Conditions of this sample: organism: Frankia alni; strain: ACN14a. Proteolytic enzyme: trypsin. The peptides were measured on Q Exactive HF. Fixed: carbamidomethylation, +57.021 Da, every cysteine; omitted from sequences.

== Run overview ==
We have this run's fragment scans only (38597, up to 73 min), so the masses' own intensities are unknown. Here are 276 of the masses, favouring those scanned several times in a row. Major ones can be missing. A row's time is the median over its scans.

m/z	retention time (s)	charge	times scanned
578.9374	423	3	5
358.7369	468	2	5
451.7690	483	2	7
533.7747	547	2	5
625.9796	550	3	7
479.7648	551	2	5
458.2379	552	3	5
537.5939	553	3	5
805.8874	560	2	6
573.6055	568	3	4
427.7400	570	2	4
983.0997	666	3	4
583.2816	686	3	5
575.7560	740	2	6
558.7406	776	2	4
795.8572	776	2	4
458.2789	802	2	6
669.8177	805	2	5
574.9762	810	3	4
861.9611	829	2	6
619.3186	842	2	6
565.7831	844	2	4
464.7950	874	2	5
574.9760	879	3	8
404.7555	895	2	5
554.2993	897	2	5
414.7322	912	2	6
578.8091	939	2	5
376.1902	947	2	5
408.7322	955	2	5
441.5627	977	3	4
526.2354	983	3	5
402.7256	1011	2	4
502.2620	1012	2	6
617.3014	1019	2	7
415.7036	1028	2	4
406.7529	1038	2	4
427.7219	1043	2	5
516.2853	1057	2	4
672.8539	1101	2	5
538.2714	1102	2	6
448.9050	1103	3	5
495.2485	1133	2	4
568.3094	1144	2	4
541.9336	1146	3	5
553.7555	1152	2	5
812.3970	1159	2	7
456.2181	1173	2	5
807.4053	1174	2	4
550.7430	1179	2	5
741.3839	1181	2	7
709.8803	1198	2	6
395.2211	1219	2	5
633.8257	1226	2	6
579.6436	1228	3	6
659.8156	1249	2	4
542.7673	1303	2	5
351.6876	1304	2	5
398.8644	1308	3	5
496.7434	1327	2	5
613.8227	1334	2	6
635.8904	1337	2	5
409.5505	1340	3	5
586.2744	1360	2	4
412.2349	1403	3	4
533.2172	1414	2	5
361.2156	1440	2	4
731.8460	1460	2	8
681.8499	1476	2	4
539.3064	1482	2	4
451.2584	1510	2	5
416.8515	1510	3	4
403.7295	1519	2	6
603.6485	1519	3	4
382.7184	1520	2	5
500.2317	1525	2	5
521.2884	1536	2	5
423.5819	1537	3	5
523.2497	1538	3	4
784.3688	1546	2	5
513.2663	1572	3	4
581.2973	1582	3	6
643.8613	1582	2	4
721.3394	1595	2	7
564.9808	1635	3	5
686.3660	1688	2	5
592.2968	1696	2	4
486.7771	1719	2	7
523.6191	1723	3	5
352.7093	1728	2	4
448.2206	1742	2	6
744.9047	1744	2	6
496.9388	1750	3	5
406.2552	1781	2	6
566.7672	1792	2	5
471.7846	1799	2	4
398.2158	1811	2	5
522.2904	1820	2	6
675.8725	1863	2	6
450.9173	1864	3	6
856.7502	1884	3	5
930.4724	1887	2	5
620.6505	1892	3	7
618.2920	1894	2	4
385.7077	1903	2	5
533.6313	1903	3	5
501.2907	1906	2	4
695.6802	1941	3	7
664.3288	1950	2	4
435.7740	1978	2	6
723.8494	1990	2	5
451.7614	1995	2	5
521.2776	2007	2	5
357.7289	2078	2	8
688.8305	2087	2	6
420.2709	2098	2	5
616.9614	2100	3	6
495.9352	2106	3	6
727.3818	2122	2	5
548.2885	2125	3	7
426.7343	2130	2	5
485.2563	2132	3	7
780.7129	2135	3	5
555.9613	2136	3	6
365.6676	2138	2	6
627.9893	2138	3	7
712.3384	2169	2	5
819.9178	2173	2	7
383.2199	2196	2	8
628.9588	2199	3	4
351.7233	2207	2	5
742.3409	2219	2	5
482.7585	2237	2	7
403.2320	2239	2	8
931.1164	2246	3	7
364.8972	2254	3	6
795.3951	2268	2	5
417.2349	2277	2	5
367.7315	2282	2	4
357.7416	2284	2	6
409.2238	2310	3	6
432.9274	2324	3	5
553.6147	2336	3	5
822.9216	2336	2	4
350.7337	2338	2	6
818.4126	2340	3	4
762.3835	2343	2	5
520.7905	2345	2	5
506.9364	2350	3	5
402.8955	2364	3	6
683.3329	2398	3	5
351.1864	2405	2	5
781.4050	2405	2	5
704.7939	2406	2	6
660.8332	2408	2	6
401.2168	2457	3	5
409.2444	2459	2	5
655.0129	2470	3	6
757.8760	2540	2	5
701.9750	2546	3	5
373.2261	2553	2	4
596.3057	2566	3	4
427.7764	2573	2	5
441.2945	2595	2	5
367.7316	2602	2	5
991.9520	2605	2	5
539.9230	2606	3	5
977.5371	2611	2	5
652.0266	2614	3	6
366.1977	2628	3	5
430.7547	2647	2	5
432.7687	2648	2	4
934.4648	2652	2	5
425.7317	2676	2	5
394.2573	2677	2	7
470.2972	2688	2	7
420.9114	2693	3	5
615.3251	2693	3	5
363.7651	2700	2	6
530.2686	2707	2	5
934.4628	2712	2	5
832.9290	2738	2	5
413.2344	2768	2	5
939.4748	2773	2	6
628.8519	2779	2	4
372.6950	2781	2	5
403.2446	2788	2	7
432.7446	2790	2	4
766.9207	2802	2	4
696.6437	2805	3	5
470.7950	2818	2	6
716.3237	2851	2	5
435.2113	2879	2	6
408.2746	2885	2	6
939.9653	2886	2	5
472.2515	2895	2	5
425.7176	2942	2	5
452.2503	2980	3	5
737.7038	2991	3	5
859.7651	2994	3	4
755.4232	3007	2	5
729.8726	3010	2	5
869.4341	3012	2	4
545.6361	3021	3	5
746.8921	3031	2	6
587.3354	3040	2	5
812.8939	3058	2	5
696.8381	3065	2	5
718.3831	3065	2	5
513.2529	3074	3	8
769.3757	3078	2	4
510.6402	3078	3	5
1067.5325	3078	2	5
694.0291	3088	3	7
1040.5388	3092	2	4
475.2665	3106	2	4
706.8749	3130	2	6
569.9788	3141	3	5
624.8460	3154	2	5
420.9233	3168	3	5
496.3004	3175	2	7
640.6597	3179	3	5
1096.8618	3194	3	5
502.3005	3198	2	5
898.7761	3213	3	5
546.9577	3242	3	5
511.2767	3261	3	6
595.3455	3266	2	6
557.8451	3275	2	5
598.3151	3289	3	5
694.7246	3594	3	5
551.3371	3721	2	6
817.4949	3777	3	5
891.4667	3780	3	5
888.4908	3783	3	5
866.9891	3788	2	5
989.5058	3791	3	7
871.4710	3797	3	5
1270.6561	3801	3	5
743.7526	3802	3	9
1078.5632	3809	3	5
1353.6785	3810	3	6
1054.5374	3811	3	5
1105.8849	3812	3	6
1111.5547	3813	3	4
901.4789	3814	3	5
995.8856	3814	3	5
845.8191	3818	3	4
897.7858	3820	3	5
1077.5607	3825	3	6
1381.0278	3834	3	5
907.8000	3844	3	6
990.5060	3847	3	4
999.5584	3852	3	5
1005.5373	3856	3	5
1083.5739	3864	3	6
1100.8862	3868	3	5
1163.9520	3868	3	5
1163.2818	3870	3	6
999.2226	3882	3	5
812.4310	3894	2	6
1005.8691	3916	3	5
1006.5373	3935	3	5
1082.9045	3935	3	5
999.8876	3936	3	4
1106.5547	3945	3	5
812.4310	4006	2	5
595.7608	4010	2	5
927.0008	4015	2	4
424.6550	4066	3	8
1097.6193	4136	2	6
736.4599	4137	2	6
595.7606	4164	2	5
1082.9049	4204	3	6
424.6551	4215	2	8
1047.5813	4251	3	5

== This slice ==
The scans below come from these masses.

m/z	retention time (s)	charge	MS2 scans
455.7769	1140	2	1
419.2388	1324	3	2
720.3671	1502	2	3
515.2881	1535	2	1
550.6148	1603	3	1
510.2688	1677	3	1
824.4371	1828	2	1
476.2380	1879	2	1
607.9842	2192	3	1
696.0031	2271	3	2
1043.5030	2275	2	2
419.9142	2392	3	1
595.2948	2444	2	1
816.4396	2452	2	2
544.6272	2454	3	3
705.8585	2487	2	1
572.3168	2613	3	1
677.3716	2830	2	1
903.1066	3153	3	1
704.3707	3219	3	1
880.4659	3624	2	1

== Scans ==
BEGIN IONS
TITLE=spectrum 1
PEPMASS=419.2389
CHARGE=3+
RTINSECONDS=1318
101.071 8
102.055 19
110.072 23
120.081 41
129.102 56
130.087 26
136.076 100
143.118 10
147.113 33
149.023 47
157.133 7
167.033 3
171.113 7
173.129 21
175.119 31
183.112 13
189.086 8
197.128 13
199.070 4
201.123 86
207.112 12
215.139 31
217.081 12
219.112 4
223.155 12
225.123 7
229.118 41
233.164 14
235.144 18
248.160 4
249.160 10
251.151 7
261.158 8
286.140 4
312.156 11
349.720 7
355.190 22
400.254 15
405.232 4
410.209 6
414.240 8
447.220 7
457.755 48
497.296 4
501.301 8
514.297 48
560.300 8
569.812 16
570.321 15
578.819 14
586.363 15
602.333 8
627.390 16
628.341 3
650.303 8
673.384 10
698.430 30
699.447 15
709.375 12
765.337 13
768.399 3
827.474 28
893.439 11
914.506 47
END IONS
Ion assignments: none
Interpretation: unknown

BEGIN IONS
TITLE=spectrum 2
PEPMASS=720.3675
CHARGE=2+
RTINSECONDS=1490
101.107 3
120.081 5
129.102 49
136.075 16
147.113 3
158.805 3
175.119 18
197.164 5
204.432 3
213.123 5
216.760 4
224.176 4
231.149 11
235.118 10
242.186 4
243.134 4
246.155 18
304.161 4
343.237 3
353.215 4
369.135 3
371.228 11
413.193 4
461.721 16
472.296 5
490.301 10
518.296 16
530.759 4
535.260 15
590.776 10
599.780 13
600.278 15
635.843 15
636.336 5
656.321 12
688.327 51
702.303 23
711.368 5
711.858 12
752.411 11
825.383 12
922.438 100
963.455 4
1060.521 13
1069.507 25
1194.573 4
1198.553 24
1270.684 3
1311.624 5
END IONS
Ion assignments: y1 +R (175.12); y2 +A (246.16); y6 (688.33); y7 +H (825.38); y7²⁺ (413.19); y8 +P (922.44); y8²⁺ (461.72); y9 +F (1069.51); y9²⁺ (535.26); y10 +E (1198.55); y10²⁺ (599.78); y11 +I (1311.62); y11²⁺ (656.32); b2 +KI (242.19); b3 +E (371.23); b4 +F (518.30); b6 +PH (752.41); b10 (1194.57); y10-H2O²⁺ (590.78); b2-H2O (224.18); b3-H2O (353.22); a1 (101.11); a3 (343.24); a4 (490.30); precursor-H2O²⁺ (711.37); precursor-NH3²⁺ (711.86); internal-PH (235.12); internal-IE (243.13); imm. F (120.08); y10²⁺ isotope (600.28)
Interpretation: KIEFPHPSEEAR, secure

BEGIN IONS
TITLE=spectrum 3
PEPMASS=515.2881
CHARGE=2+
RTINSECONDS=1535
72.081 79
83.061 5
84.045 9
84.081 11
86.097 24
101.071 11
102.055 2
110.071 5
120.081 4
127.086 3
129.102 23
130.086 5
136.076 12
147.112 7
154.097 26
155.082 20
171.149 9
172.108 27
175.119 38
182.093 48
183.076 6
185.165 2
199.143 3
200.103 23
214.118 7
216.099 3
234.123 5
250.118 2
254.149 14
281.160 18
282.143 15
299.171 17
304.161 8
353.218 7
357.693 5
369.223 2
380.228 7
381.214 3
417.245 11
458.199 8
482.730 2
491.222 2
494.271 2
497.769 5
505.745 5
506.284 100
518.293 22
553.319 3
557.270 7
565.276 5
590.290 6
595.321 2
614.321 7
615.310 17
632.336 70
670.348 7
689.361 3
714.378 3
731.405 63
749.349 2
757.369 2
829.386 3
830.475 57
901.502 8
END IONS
Ion assignments: y1 +R (175.12); y2 +E (304.16); y3 +L (417.25); y4 +T (518.29); y5 +N (632.34); y6 +V (731.41); y7 +V (830.48); y8 +A (901.50); b2 +QA (200.10); b3 +V (299.17); y5-H2O (614.32); y5-NH3 (615.31); y6-NH3 (714.38); y6-NH3²⁺ (357.69); b2-H2O (182.09); b2-NH3 (183.08); b3-H2O (281.16); b3-NH3 (282.14); b4-H2O (380.23); b4-NH3 (381.21); b5-H2O (494.27); b6-H2O (595.32); a1 (101.07); a2 (172.11); precursor-H2O²⁺ (506.28); internal-VV-CO (171.15); internal-VV (199.14); internal-VN (214.12); internal-NT (216.10); imm. V (72.08); imm. E-H2O (84.05); imm. L/I (86.10); imm. E (102.06)
Interpretation: QAVVNTLER, secure
Further peaks fit a co-eluting peptide: RGEDVLKAEEMAAK, 3+, precursor 516.27. Ions: y1 (147.11); b4 (458.20); b5 (557.27); b6 (670.35); y7 (749.35)

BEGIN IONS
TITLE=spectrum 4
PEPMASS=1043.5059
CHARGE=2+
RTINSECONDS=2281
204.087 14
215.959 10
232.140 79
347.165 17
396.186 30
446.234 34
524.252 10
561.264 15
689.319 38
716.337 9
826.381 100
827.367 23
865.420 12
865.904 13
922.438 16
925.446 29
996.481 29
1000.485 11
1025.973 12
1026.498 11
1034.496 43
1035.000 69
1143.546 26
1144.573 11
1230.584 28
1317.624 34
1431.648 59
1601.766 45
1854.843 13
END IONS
Ion assignments: y2 +GR (232.14); y3 +D (347.17); y4 +V (446.23); y5 +D (561.26); y6 +Q (689.32); y7 +H (826.38); y8 +V (925.45); y9 +A (996.48); y10 +F (1143.55); y11 +S (1230.58); y12 +S (1317.62); y13 +N (1431.65); y13²⁺ (716.34); y15 +GI (1601.77); y17²⁺ +GA (865.42); y18²⁺ +N (922.44); b18 (1854.84); b4-H2O (396.19); b6-H2O (524.25); precursor-H2O²⁺ (1034.50); precursor-NH3²⁺ (1035.00)
Interpretation: EINGAGINSSFAVHQDVDGR, secure

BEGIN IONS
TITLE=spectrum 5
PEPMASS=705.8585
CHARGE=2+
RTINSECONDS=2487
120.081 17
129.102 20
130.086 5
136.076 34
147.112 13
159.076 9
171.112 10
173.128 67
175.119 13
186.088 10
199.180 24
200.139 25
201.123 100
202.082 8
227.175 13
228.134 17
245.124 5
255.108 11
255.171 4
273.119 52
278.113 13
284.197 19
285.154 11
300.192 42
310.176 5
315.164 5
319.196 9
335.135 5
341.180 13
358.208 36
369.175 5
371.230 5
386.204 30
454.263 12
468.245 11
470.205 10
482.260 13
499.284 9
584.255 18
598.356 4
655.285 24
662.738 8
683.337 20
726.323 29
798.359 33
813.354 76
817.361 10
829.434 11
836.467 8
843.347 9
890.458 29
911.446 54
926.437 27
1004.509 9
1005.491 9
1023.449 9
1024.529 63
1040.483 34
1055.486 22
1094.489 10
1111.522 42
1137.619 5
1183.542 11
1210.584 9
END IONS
Ion assignments: y1 +K (147.11); y2 +Y (310.18); y3 +C (470.21); y4 +N (584.26); y5 +A (655.29); y6 +A (726.32); y7 +S (813.35); y8 +L (926.44); y9 +N (1040.48); y10 +A (1111.52); y11 +V (1210.58); b2 +SL (201.12); b3 +V (300.19); b4 +A (371.23); b6 +NL (598.36); y1-H2O (129.10); y1-NH3 (130.09); y9-NH3 (1023.45); y10-NH3 (1094.49); b5-NH3 (468.25); a2 (173.13); internal-VA (171.11); internal-AN (186.09); internal-NL-CO (200.14); internal-NL (228.13); internal-LVA (284.20); internal-VAN (285.15); internal-NLS (315.16); imm. Y (136.08)
Interpretation: SLVANLSAANCYK, secure
Further peaks fit a co-eluting peptide: ASNILINSDYTAK, 2+, precursor 705.37. Ions: b2 (159.08); b3 (273.12); y3 (319.20); b4 (386.20); y4 (482.26); b5 (499.28); y7 (798.36); y8 (911.45); y9 (1024.53); y10 (1137.62)

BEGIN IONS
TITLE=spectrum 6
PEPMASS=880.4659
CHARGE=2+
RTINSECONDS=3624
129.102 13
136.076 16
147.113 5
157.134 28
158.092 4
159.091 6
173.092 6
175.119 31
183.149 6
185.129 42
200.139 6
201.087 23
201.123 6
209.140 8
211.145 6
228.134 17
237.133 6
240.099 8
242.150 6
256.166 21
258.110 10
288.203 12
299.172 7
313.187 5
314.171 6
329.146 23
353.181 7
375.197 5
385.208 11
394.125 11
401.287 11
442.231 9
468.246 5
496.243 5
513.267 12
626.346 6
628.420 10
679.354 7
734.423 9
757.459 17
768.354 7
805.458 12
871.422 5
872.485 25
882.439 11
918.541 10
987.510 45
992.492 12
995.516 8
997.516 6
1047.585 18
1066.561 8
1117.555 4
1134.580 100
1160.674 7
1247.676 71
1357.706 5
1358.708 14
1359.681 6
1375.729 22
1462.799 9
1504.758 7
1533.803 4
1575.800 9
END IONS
Ion assignments: y1 +R (175.12); y6 (757.46); y7 +D (872.49); y8 +D (987.51); y9 +F (1134.58); y11 +QL (1375.73); y12 +E (1504.76); y13 +A (1575.80); b2 +AL (185.13); b3 +A (256.17); b4 +E (385.21); b5 +Q (513.27); b6 +L (626.35); y1-NH3 (158.09); y9-NH3 (1117.56); y11-H2O (1357.71); y11-NH3 (1358.71); y11-H2O²⁺ (679.35); b5-NH3 (496.24); b8-NH3 (871.42); a2 (157.13); internal-AE-CO (173.09); internal-NL-CO (200.14); internal-AE (201.09); internal-NL (228.13); internal-EQ-H2O (240.10); internal-QL (242.15); internal-EQ (258.11); internal-LAE (314.17); internal-AEQ (329.15); internal-LAEQ (442.23)
Interpretation: ALAEQLFDDE[+14.0157]NLLVR, outside chance; or ALAEQLFDDENLLVR[+14.0157], outside chance
These differ only in where the modification sits.

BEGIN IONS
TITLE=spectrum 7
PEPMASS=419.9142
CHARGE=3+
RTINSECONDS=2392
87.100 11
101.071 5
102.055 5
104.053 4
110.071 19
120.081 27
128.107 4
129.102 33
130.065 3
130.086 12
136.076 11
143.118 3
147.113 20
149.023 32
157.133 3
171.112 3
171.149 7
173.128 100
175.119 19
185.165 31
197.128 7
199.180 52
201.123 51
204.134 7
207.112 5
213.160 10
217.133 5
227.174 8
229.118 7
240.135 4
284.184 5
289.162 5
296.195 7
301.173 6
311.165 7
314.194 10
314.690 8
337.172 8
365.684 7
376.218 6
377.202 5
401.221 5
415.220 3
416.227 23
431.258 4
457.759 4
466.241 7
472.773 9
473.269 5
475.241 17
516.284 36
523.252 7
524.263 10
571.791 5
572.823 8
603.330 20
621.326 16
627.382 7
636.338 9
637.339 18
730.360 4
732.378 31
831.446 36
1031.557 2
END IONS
Ion assignments: y1 +R (175.12); y2 +N (289.16); y3 +W (475.24); y4 +K (603.33); y5 +E (732.38); y6 +V (831.45); y6²⁺ (416.23); y7²⁺ +L (472.77); y8 +S (1031.56); y8²⁺ (516.28); y9²⁺ +I (572.82); b2 +II (227.17); b3-H2O (296.20); a2 (199.18); imm. E (102.06)
Interpretation: IISLVEKWNR, uncertain; or IISIVEKWNR, uncertain
I/L variants: identical fragment masses.

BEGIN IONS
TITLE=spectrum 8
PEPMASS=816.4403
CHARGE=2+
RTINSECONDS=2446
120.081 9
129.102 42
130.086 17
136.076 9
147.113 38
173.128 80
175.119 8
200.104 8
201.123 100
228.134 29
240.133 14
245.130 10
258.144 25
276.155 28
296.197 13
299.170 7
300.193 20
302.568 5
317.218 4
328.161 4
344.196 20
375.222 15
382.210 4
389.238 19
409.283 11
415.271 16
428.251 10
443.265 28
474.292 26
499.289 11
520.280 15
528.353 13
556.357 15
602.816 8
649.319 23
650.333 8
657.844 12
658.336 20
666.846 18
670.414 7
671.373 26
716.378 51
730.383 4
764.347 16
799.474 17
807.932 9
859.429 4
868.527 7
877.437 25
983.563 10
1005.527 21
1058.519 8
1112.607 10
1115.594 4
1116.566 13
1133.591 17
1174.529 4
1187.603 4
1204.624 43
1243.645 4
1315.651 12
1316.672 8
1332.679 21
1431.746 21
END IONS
Ion assignments: y1 +K (147.11); y2 +E (276.16); y3 +L (389.24); y4 +M (520.28); y5 +E (649.32); y6 +D (764.35); y7 +L (877.44); y8 +K (1005.53); y9 +Q (1133.59); y10 +A (1204.62); y10²⁺ (602.82); y11 +Q (1332.68); y11²⁺ (666.85); y12 +V (1431.75); y12²⁺ (716.38); b2 +TV (201.12); b3 +V (300.19); b4 +Q (428.25); b5 +A (499.29); b8 +QKL (868.53); b9 +D (983.56); b10 +E (1112.61); b11 +M (1243.65); y1-H2O (129.10); y1-NH3 (130.09); y2-H2O (258.14); y7-H2O (859.43); y9-H2O (1115.59); y9-NH3 (1116.57); y10-NH3 (1187.60); y11-NH3 (1315.65); y11-H2O²⁺ (657.84); y11-NH3²⁺ (658.34); a2 (173.13); precursor-NH3²⁺ (807.93); internal-QA (200.10); internal-VQ (228.13); internal-ML (245.13); internal-VQA (299.17); internal-QAQ (328.16)
Interpretation: TVVQAQKLDEMLEK, secure

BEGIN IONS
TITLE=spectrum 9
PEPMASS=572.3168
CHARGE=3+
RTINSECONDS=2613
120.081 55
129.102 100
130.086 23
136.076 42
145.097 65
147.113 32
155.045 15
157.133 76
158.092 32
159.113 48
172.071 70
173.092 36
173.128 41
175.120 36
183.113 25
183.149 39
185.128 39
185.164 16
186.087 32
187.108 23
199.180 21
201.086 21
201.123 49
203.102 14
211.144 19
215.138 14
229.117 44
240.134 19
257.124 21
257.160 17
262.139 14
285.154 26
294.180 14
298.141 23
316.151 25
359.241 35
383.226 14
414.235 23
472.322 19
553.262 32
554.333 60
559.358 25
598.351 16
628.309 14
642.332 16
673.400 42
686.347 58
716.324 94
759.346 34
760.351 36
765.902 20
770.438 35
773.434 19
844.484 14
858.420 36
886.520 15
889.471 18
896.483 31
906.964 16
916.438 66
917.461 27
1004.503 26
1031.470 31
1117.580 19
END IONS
Ion assignments: none
Interpretation: unknown

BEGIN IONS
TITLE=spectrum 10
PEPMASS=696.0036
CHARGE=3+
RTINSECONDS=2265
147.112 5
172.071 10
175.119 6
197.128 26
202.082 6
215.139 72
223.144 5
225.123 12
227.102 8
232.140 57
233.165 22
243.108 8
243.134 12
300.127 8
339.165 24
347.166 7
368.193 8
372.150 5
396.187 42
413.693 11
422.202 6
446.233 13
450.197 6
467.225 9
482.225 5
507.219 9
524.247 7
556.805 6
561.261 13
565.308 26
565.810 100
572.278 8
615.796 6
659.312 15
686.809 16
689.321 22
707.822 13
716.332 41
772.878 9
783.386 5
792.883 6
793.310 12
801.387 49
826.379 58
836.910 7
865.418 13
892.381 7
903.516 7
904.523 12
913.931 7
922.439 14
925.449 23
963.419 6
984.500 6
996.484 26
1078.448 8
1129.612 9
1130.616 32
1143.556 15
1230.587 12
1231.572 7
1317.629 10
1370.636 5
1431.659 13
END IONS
The same neutral mass as scan 4, at another charge and at about the same time. Recurring here: scan 4's y8, y9, y10, y11, y13, y13²⁺, y17²⁺ and y18²⁺.
Ion assignments: y1 +R (175.12); y2 +G (232.14); y3 +D (347.17); y4 +V (446.23); y5 +D (561.26); y6 +Q (689.32); y7 +H (826.38); y7²⁺ (413.69); y8 +V (925.45); y9 +A (996.48); y10 +F (1143.56); y10²⁺ (572.28); y11 +S (1230.59); y11²⁺ (615.80); y12²⁺ +S (659.31); y13 +N (1431.66); y13²⁺ (716.33); y14²⁺ +I (772.88); y15²⁺ +G (801.39); y16²⁺ +A (836.91); y17²⁺ +G (865.42); y18²⁺ +N (922.44); b2 +EI (243.13); y13-NH3²⁺ (707.82); y18-NH3²⁺ (913.93); b2-H2O (225.12); b3-H2O (339.17); b4-H2O (396.19); b5-H2O (467.23); b6-H2O (524.25); a2 (215.14); internal-NG (172.07); internal-NS (202.08); internal-NGA (243.11); internal-NGAG (300.13)
Interpretation: EINGAGINSSFAVHQDVDGR, secure

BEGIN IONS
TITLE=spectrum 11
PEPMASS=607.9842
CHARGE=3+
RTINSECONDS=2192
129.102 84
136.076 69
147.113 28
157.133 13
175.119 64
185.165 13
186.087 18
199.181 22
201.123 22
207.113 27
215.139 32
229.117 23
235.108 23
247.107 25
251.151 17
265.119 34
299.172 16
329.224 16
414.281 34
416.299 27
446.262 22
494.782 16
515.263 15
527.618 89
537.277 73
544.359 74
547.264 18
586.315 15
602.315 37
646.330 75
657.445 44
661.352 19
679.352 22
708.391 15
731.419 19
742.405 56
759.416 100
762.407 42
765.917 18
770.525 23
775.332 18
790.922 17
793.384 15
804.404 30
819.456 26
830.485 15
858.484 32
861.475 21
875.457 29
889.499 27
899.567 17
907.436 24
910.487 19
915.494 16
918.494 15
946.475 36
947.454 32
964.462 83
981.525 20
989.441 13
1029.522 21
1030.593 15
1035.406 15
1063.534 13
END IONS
Ion assignments: y1 +R (175.12); y5 (537.28); y7 +AA (679.35); y10 +GGN (907.44); y11 +G (964.46); y12 +V (1063.53); b4 (547.26); b5 +V (646.33); b6 +I (759.42); b7 +V (858.48); b8 +G (915.49); a6 (731.42); a7 (830.49); precursor-NH3³⁺ (602.32); imm. Y (136.08)
Interpretation: NREFVIVGGGNAAGYAAR, secure

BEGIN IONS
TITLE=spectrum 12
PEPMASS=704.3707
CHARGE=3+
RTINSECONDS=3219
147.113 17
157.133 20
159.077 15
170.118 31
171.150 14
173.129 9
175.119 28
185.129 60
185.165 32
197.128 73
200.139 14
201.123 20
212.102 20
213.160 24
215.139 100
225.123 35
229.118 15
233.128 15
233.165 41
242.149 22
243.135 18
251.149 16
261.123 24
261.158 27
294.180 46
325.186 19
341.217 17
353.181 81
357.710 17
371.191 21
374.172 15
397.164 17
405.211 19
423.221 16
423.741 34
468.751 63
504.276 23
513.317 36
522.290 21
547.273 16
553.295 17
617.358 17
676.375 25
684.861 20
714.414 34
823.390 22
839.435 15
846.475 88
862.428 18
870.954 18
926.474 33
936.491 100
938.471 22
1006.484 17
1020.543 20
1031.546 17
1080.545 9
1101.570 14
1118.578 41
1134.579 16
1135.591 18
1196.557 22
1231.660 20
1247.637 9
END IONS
Ion assignments: y1 +K (147.11); y2 +F (294.18); y3 +E (423.22); y4 +V (522.29); y7 +PNI (846.48); y7²⁺ (423.74); y9 +GQ (1031.55); y10 +S (1118.58); y11 +L (1231.66); y12²⁺ +H (684.86); y15²⁺ +IMQ (870.95); b2 +EI (243.14); b3 +Q (371.19); b9 (1080.55); y3-H2O (405.21); y4-H2O (504.28); y5-H2O (617.36); y16-NH3²⁺ (926.47); b2-H2O (225.12); b3-H2O (353.18); b7-H2O (862.43); a2 (215.14); internal-LS-CO (173.13); internal-IV-CO (185.17); internal-LS (201.12); internal-PN (212.10); internal-IV (213.16); internal-VE (229.12); internal-IQ (242.15); internal-HL (251.15); internal-PNI (325.19); internal-MQH (397.16); internal-PNIVE (553.30)
Interpretation: EIQIMQHLSGQPNIVEFK, secure

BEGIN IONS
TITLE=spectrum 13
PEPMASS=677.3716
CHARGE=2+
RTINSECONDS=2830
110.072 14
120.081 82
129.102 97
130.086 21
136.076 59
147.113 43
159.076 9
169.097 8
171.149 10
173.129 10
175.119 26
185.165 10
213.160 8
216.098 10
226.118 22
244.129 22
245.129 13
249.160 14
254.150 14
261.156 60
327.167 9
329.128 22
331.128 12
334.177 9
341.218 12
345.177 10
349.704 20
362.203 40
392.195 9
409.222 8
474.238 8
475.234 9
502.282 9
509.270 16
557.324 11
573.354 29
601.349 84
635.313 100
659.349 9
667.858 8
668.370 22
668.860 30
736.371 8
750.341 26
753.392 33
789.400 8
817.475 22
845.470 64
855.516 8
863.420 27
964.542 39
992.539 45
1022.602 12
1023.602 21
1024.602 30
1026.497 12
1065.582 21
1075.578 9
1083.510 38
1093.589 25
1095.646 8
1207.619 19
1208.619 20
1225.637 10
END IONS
Ion assignments: y1 +K (147.11); y2 +N (261.16); y3 +T (362.20); y4 +F (509.27); y6 +PF (753.39); b4 (502.28); b5 +V (601.35); b6²⁺ +P (349.70); b7 +F (845.47); b8 +F (992.54); b9 +T (1093.59); b10 +N (1207.62); y1-H2O (129.10); y1-NH3 (130.09); y2-NH3 (244.13); y3-NH3 (345.18); y6-NH3 (736.37); b9-H2O (1075.58); a5 (573.35); a7 (817.48); a8 (964.54); precursor-H2O²⁺ (668.37); precursor-NH3²⁺ (668.86); internal-TN (216.10); internal-IM (245.13); internal-PFF (392.20); imm. F (120.08); b10 isotope (1208.62)
Interpretation: RIMTVPFFTNK, secure

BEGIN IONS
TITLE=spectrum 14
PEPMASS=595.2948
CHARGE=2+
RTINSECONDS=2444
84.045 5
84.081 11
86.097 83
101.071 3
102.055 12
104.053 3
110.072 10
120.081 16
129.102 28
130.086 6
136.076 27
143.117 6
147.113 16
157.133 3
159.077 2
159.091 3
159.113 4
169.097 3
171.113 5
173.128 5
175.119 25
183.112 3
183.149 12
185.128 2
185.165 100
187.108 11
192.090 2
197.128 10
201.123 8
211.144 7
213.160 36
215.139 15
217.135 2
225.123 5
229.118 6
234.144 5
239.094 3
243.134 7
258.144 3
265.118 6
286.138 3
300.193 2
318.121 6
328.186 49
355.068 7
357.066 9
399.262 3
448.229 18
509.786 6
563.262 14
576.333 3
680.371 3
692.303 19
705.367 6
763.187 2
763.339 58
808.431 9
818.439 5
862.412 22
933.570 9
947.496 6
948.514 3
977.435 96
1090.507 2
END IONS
Ion assignments: none
Interpretation: unknown

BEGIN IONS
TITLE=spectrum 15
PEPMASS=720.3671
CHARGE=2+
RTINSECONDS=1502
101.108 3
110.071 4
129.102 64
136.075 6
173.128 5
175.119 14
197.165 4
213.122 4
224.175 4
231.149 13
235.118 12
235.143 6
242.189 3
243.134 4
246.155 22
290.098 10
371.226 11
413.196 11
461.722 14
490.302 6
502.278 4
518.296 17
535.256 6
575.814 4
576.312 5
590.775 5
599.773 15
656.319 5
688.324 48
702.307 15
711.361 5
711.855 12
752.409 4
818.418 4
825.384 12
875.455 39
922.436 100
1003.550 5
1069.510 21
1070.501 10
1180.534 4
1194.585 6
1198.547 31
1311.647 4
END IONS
The same precursor as scan 2 and at about the same time. Shared peaks include scan 2's y7²⁺, y8, y8²⁺, y9, y9²⁺, y10, y10²⁺ and y11²⁺.
Ion assignments: y1 +R (175.12); y2 +A (246.16); y6 (688.32); y7 +H (825.38); y7²⁺ (413.20); y8 +P (922.44); y8²⁺ (461.72); y9 +F (1069.51); y9²⁺ (535.26); y10 +E (1198.55); y10²⁺ (599.77); y11²⁺ +I (656.32); b2 +KI (242.19); b3 +E (371.23); b4 +F (518.30); b6 +PH (752.41); b10 (1194.59); y10-H2O (1180.53); y10-H2O²⁺ (590.78); b2-H2O (224.18); a1 (101.11); a4 (490.30); precursor-H2O²⁺ (711.36); precursor-NH3²⁺ (711.86); internal-PH (235.12); internal-IE (243.13); imm. H (110.07)
Interpretation: KIEFPHPSEEAR, secure

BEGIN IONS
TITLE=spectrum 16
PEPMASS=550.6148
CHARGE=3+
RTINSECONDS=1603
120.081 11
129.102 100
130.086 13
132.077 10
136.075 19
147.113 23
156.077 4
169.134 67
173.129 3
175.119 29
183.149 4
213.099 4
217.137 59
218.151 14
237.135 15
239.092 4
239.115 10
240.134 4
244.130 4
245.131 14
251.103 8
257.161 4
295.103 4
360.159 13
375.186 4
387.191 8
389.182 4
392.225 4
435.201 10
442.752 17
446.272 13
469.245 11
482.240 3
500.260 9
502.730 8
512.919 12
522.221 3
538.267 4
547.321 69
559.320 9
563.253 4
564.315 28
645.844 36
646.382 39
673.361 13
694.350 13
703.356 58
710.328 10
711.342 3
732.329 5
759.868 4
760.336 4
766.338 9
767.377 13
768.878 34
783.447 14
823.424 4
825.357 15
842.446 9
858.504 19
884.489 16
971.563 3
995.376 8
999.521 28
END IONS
Ion assignments: y1 +R (175.12); y4 +TAV (446.27); y5 +T (547.32); y6 +V (646.38); y7 +H (783.45); y7²⁺ (392.23); y8 +T (884.49); y8²⁺ (442.75); y9 +D (999.52); y9²⁺ (500.26); y10²⁺ +K (564.32); y11²⁺ +Y (645.84); y12²⁺ +D (703.36); y13²⁺ +M (768.88); y13³⁺ (512.92); b2 +LM (245.13); b3 +D (360.16); b6 +YKD (766.34); b8²⁺ +TH (502.73); y2-NH3 (257.16); y12-H2O²⁺ (694.35); y13-H2O²⁺ (759.87); a2 (217.14); internal-HV (237.14); internal-TH (239.12); internal-KD (244.13); internal-DYKD (522.22); imm. Y (136.08)
Interpretation: LMDYKDTHVTTAVR, secure

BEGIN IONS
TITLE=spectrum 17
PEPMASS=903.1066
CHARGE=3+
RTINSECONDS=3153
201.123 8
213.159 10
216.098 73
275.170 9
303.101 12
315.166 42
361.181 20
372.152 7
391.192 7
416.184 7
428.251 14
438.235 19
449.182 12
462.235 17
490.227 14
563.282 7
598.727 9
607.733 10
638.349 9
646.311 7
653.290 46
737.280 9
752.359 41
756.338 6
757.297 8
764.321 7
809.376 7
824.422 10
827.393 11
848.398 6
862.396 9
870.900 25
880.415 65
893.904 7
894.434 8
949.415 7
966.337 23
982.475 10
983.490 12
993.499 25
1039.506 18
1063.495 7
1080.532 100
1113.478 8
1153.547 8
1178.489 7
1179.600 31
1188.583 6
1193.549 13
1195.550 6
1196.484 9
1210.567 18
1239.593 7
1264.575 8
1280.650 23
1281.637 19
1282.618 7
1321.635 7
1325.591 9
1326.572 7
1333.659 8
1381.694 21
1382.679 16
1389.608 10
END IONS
Ion assignments: y3 +GER (361.18); y4 +E (490.23); y5 +Y (653.29); y6 +V (752.36); y9 +TIN (1080.53); y10 +V (1179.60); y11 +T (1280.65); y12 +T (1381.69); b2 +SQ (216.10); b3 +V (315.17); b4 +F (462.24); b5 +T (563.28); b7 +TY (827.39); y7-H2O (848.40); b7-H2O (809.38); internal-TV (201.12); internal-QDQ (372.15); internal-VTIN (428.25)
Interpretation: SQVFTTYQDQQTTVTINVYEGER, probable

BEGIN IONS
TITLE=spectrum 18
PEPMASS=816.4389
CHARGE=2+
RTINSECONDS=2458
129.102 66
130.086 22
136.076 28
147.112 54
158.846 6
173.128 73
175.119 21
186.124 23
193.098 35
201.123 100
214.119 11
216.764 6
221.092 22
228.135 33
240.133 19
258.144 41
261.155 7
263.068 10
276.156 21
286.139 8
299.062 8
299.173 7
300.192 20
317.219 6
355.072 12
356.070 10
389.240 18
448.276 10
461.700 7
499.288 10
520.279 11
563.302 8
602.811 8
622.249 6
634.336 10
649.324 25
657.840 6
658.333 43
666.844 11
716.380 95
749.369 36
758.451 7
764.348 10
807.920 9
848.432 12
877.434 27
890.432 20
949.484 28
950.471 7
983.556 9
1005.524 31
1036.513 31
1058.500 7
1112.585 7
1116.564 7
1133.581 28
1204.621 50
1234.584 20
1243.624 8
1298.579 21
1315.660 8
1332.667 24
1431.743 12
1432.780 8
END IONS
The same precursor as scan 8 and at about the same time. Recurring here: scan 8's y8, y9, y10, y10²⁺, y11, y11²⁺, y12 and y12²⁺.
Ion assignments: y1 +K (147.11); y2 +E (276.16); y3 +L (389.24); y4 +M (520.28); y5 +E (649.32); y6 +D (764.35); y7 +L (877.43); y8 +K (1005.52); y9 +Q (1133.58); y10 +A (1204.62); y10²⁺ (602.81); y11 +Q (1332.67); y11²⁺ (666.84); y12 +V (1431.74); y12²⁺ (716.38); b2 +TV (201.12); b3 +V (300.19); b5 +QA (499.29); b9 (983.56); b10 +E (1112.59); b11 +M (1243.62); y1-H2O (129.10); y1-NH3 (130.09); y2-H2O (258.14); y9-NH3 (1116.56); y11-NH3 (1315.66); y11-H2O²⁺ (657.84); y11-NH3²⁺ (658.33); a2 (173.13); precursor-NH3²⁺ (807.92); internal-VQ (228.14); internal-VQA (299.17)
Interpretation: TVVQAQKLDEMLEK, secure

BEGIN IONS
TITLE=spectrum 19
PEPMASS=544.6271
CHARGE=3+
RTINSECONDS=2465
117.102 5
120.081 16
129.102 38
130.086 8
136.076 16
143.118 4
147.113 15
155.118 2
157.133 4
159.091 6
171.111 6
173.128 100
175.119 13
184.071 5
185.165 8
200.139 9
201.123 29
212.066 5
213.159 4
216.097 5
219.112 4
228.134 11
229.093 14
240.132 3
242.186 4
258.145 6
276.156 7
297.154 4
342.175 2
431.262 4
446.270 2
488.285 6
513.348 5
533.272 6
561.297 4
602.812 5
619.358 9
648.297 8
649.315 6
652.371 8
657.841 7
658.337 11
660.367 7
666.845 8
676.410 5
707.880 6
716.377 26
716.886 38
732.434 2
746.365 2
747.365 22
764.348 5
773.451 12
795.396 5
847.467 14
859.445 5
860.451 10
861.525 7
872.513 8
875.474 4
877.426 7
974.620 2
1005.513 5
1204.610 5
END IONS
Same neutral mass as scan 18, at another charge and at about the same time. The peaks in common include that scan's y5, y6, y7, y8, y10, y10²⁺, y11²⁺ and y12²⁺.
Ion assignments: y1 +K (147.11); y2 +E (276.16); y5 +EML (649.32); y6 +D (764.35); y7 +L (877.43); y8 +K (1005.51); y10 +AQ (1204.61); y10²⁺ (602.81); y11²⁺ +Q (666.85); y12²⁺ +V (716.38); b2 +TV (201.12); y1-H2O (129.10); y1-NH3 (130.09); y2-H2O (258.15); y11-H2O²⁺ (657.84); y11-NH3²⁺ (658.34); a2 (173.13)
Interpretation: TVVQAQKLDEMLEK, secure

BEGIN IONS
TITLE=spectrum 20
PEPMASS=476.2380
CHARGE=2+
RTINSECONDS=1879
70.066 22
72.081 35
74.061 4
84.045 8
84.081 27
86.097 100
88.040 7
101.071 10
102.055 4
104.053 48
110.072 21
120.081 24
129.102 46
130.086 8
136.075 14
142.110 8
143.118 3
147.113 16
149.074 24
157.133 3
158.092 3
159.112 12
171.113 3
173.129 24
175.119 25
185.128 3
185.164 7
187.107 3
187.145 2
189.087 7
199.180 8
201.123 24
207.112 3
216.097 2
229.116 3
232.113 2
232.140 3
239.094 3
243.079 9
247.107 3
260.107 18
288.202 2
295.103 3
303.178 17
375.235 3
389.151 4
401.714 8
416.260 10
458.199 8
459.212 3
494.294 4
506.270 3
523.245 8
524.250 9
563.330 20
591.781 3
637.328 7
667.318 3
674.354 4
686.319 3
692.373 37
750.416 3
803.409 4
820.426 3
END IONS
Ion assignments: y1 +R (175.12); y2 +G (232.14); y3 +A (303.18); y4 +I (416.26); y5 +F (563.33); y6 +E (692.37); y7 +Q (820.43); b2 +MQ (260.11); b3 +E (389.15); y1-NH3 (158.09); y7-NH3 (803.41); y7-H2O²⁺ (401.71); b2-NH3 (243.08); a2 (232.11); internal-IA-CO (157.13); internal-IA (185.13); imm. E-H2O (84.05); imm. L/I (86.10); imm. Q (101.07); imm. E (102.06); imm. M (104.05); imm. F (120.08)
Interpretation: MQEFIAGR, secure

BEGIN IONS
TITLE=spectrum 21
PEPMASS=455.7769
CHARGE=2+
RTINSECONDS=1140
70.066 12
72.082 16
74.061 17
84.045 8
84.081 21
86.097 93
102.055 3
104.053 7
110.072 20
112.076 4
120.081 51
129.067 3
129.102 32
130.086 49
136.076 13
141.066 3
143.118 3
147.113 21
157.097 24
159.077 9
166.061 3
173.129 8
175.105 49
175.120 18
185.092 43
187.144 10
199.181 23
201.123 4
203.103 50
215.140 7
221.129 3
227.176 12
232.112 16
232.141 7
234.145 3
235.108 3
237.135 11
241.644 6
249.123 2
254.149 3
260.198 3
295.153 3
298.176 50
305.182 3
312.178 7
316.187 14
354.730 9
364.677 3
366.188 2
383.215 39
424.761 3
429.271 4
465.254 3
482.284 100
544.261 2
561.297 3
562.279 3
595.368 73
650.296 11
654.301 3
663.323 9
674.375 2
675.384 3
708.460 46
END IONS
Ion assignments: y1 +R (175.12); y2 +H (312.18); y3 +A (383.22); y4 +V (482.28); y4²⁺ (241.64); y5 +I (595.37); y6²⁺ +I (354.73); b2 +TT (203.10); b3 +I (316.19); b4 +I (429.27); y2-NH3 (295.15); y3-NH3 (366.19); y4-NH3 (465.25); b2-H2O (185.09); b3-H2O (298.18); a1 (74.06); a2 (175.11); internal-TI-CO (187.14); internal-II-CO (199.18); internal-TI (215.14); internal-II (227.18); imm. V (72.08); imm. L/I (86.10); imm. H (110.07)
Interpretation: TTIIVAHR, probable; or TTLIVAHR, outside chance
I/L variants: identical fragment masses.

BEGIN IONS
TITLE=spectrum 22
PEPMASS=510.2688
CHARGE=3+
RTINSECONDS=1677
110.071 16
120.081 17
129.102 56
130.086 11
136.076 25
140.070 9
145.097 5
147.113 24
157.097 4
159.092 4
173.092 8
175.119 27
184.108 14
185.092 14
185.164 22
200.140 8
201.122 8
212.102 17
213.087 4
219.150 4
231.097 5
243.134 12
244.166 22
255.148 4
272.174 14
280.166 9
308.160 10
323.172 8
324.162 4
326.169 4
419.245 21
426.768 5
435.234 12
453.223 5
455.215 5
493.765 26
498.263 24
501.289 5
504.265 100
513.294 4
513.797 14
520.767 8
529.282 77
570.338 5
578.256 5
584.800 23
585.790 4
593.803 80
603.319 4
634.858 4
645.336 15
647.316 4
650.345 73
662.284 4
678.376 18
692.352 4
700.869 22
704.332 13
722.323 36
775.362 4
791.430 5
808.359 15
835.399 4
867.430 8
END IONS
Ion assignments: y1 +R (175.12); y3 +IM (419.25); y5 +PE (645.34); y5²⁺ (323.17); y8²⁺ +ARN (493.77); y9²⁺ +A (529.28); y10²⁺ +E (593.80); y11²⁺ +L (650.35); y12²⁺ +T (700.87); y9-NH3²⁺ (520.77); y10-H2O²⁺ (584.80); y12-NH3²⁺ (692.35); b2-H2O (212.10); b2-NH3 (213.09); b3-NH3 (326.17); b4-NH3 (455.22); b8-NH3 (867.43); b11-H2O²⁺ (603.32); precursor-H2O³⁺ (504.27); internal-LE (243.13)
Interpretation: QTLEAARNPEIMR, secure

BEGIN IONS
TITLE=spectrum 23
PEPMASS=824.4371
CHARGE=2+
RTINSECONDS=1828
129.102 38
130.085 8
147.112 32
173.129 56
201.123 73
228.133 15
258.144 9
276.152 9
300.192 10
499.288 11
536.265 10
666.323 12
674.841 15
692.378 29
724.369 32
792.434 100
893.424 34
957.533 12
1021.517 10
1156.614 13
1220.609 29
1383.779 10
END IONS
Relative to scan 8, this peptide measures about 15.99 Da heavier. Recurring here: scan 8's b2, b3, b5, y1 and y2. Shifted by that mass, divided by the ion's charge: scan 8's y4 to 536.27, y7 to 893.42, y8 to 1021.52, y10 to 1220.61, y11²⁺ to 674.84.
Ion assignments: y1 +K (147.11); y2 +E (276.15); y4 +M[+15.9949]L (536.27); y7 +LDE (893.42); y8 +K (1021.52); y10 +AQ (1220.61); y11²⁺ +Q (674.84); y12²⁺ +V (724.37); b2 +TV (201.12); b3 +V (300.19); b5 +QA (499.29); y1-H2O (129.10); y1-NH3 (130.09); y2-H2O (258.14); y10-CH4SO (1156.61); y11-NH3²⁺ (666.32); y12-CH4SO²⁺ (692.38); a2 (173.13); precursor-CH4SO²⁺ (792.43); internal-VQ (228.13)
Interpretation: TVVQAQKLDEM[+15.9949]LEK, secure

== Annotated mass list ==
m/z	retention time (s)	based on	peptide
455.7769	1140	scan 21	TTIIVAHR
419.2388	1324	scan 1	unlabelled
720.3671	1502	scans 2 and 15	KIEFPHPSEEAR
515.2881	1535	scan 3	QAVVNTLER
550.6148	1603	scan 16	LMDYKDTHVTTAVR
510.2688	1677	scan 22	QTLEAARNPEIMR
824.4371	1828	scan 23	TVVQAQKLDEM[+15.9949]LEK
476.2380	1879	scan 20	MQEFIAGR
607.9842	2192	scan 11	NREFVIVGGGNAAGYAAR
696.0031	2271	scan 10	EINGAGINSSFAVHQDVDGR
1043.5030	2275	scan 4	EINGAGINSSFAVHQDVDGR
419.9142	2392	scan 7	IISLVEKWNR (I or L uncertain)
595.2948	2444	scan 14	unlabelled
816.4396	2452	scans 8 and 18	TVVQAQKLDEMLEK
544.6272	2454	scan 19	TVVQAQKLDEMLEK
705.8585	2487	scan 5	SLVANLSAANCYK
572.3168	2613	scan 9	unlabelled
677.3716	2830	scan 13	RIMTVPFFTNK
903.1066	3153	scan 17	SQVFTTYQDQQTTVTINVYEGER
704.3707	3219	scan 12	EIQIMQHLSGQPNIVEFK
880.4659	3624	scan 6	ALAEQLFDDE[+14.0157]NLLVR (only a guess)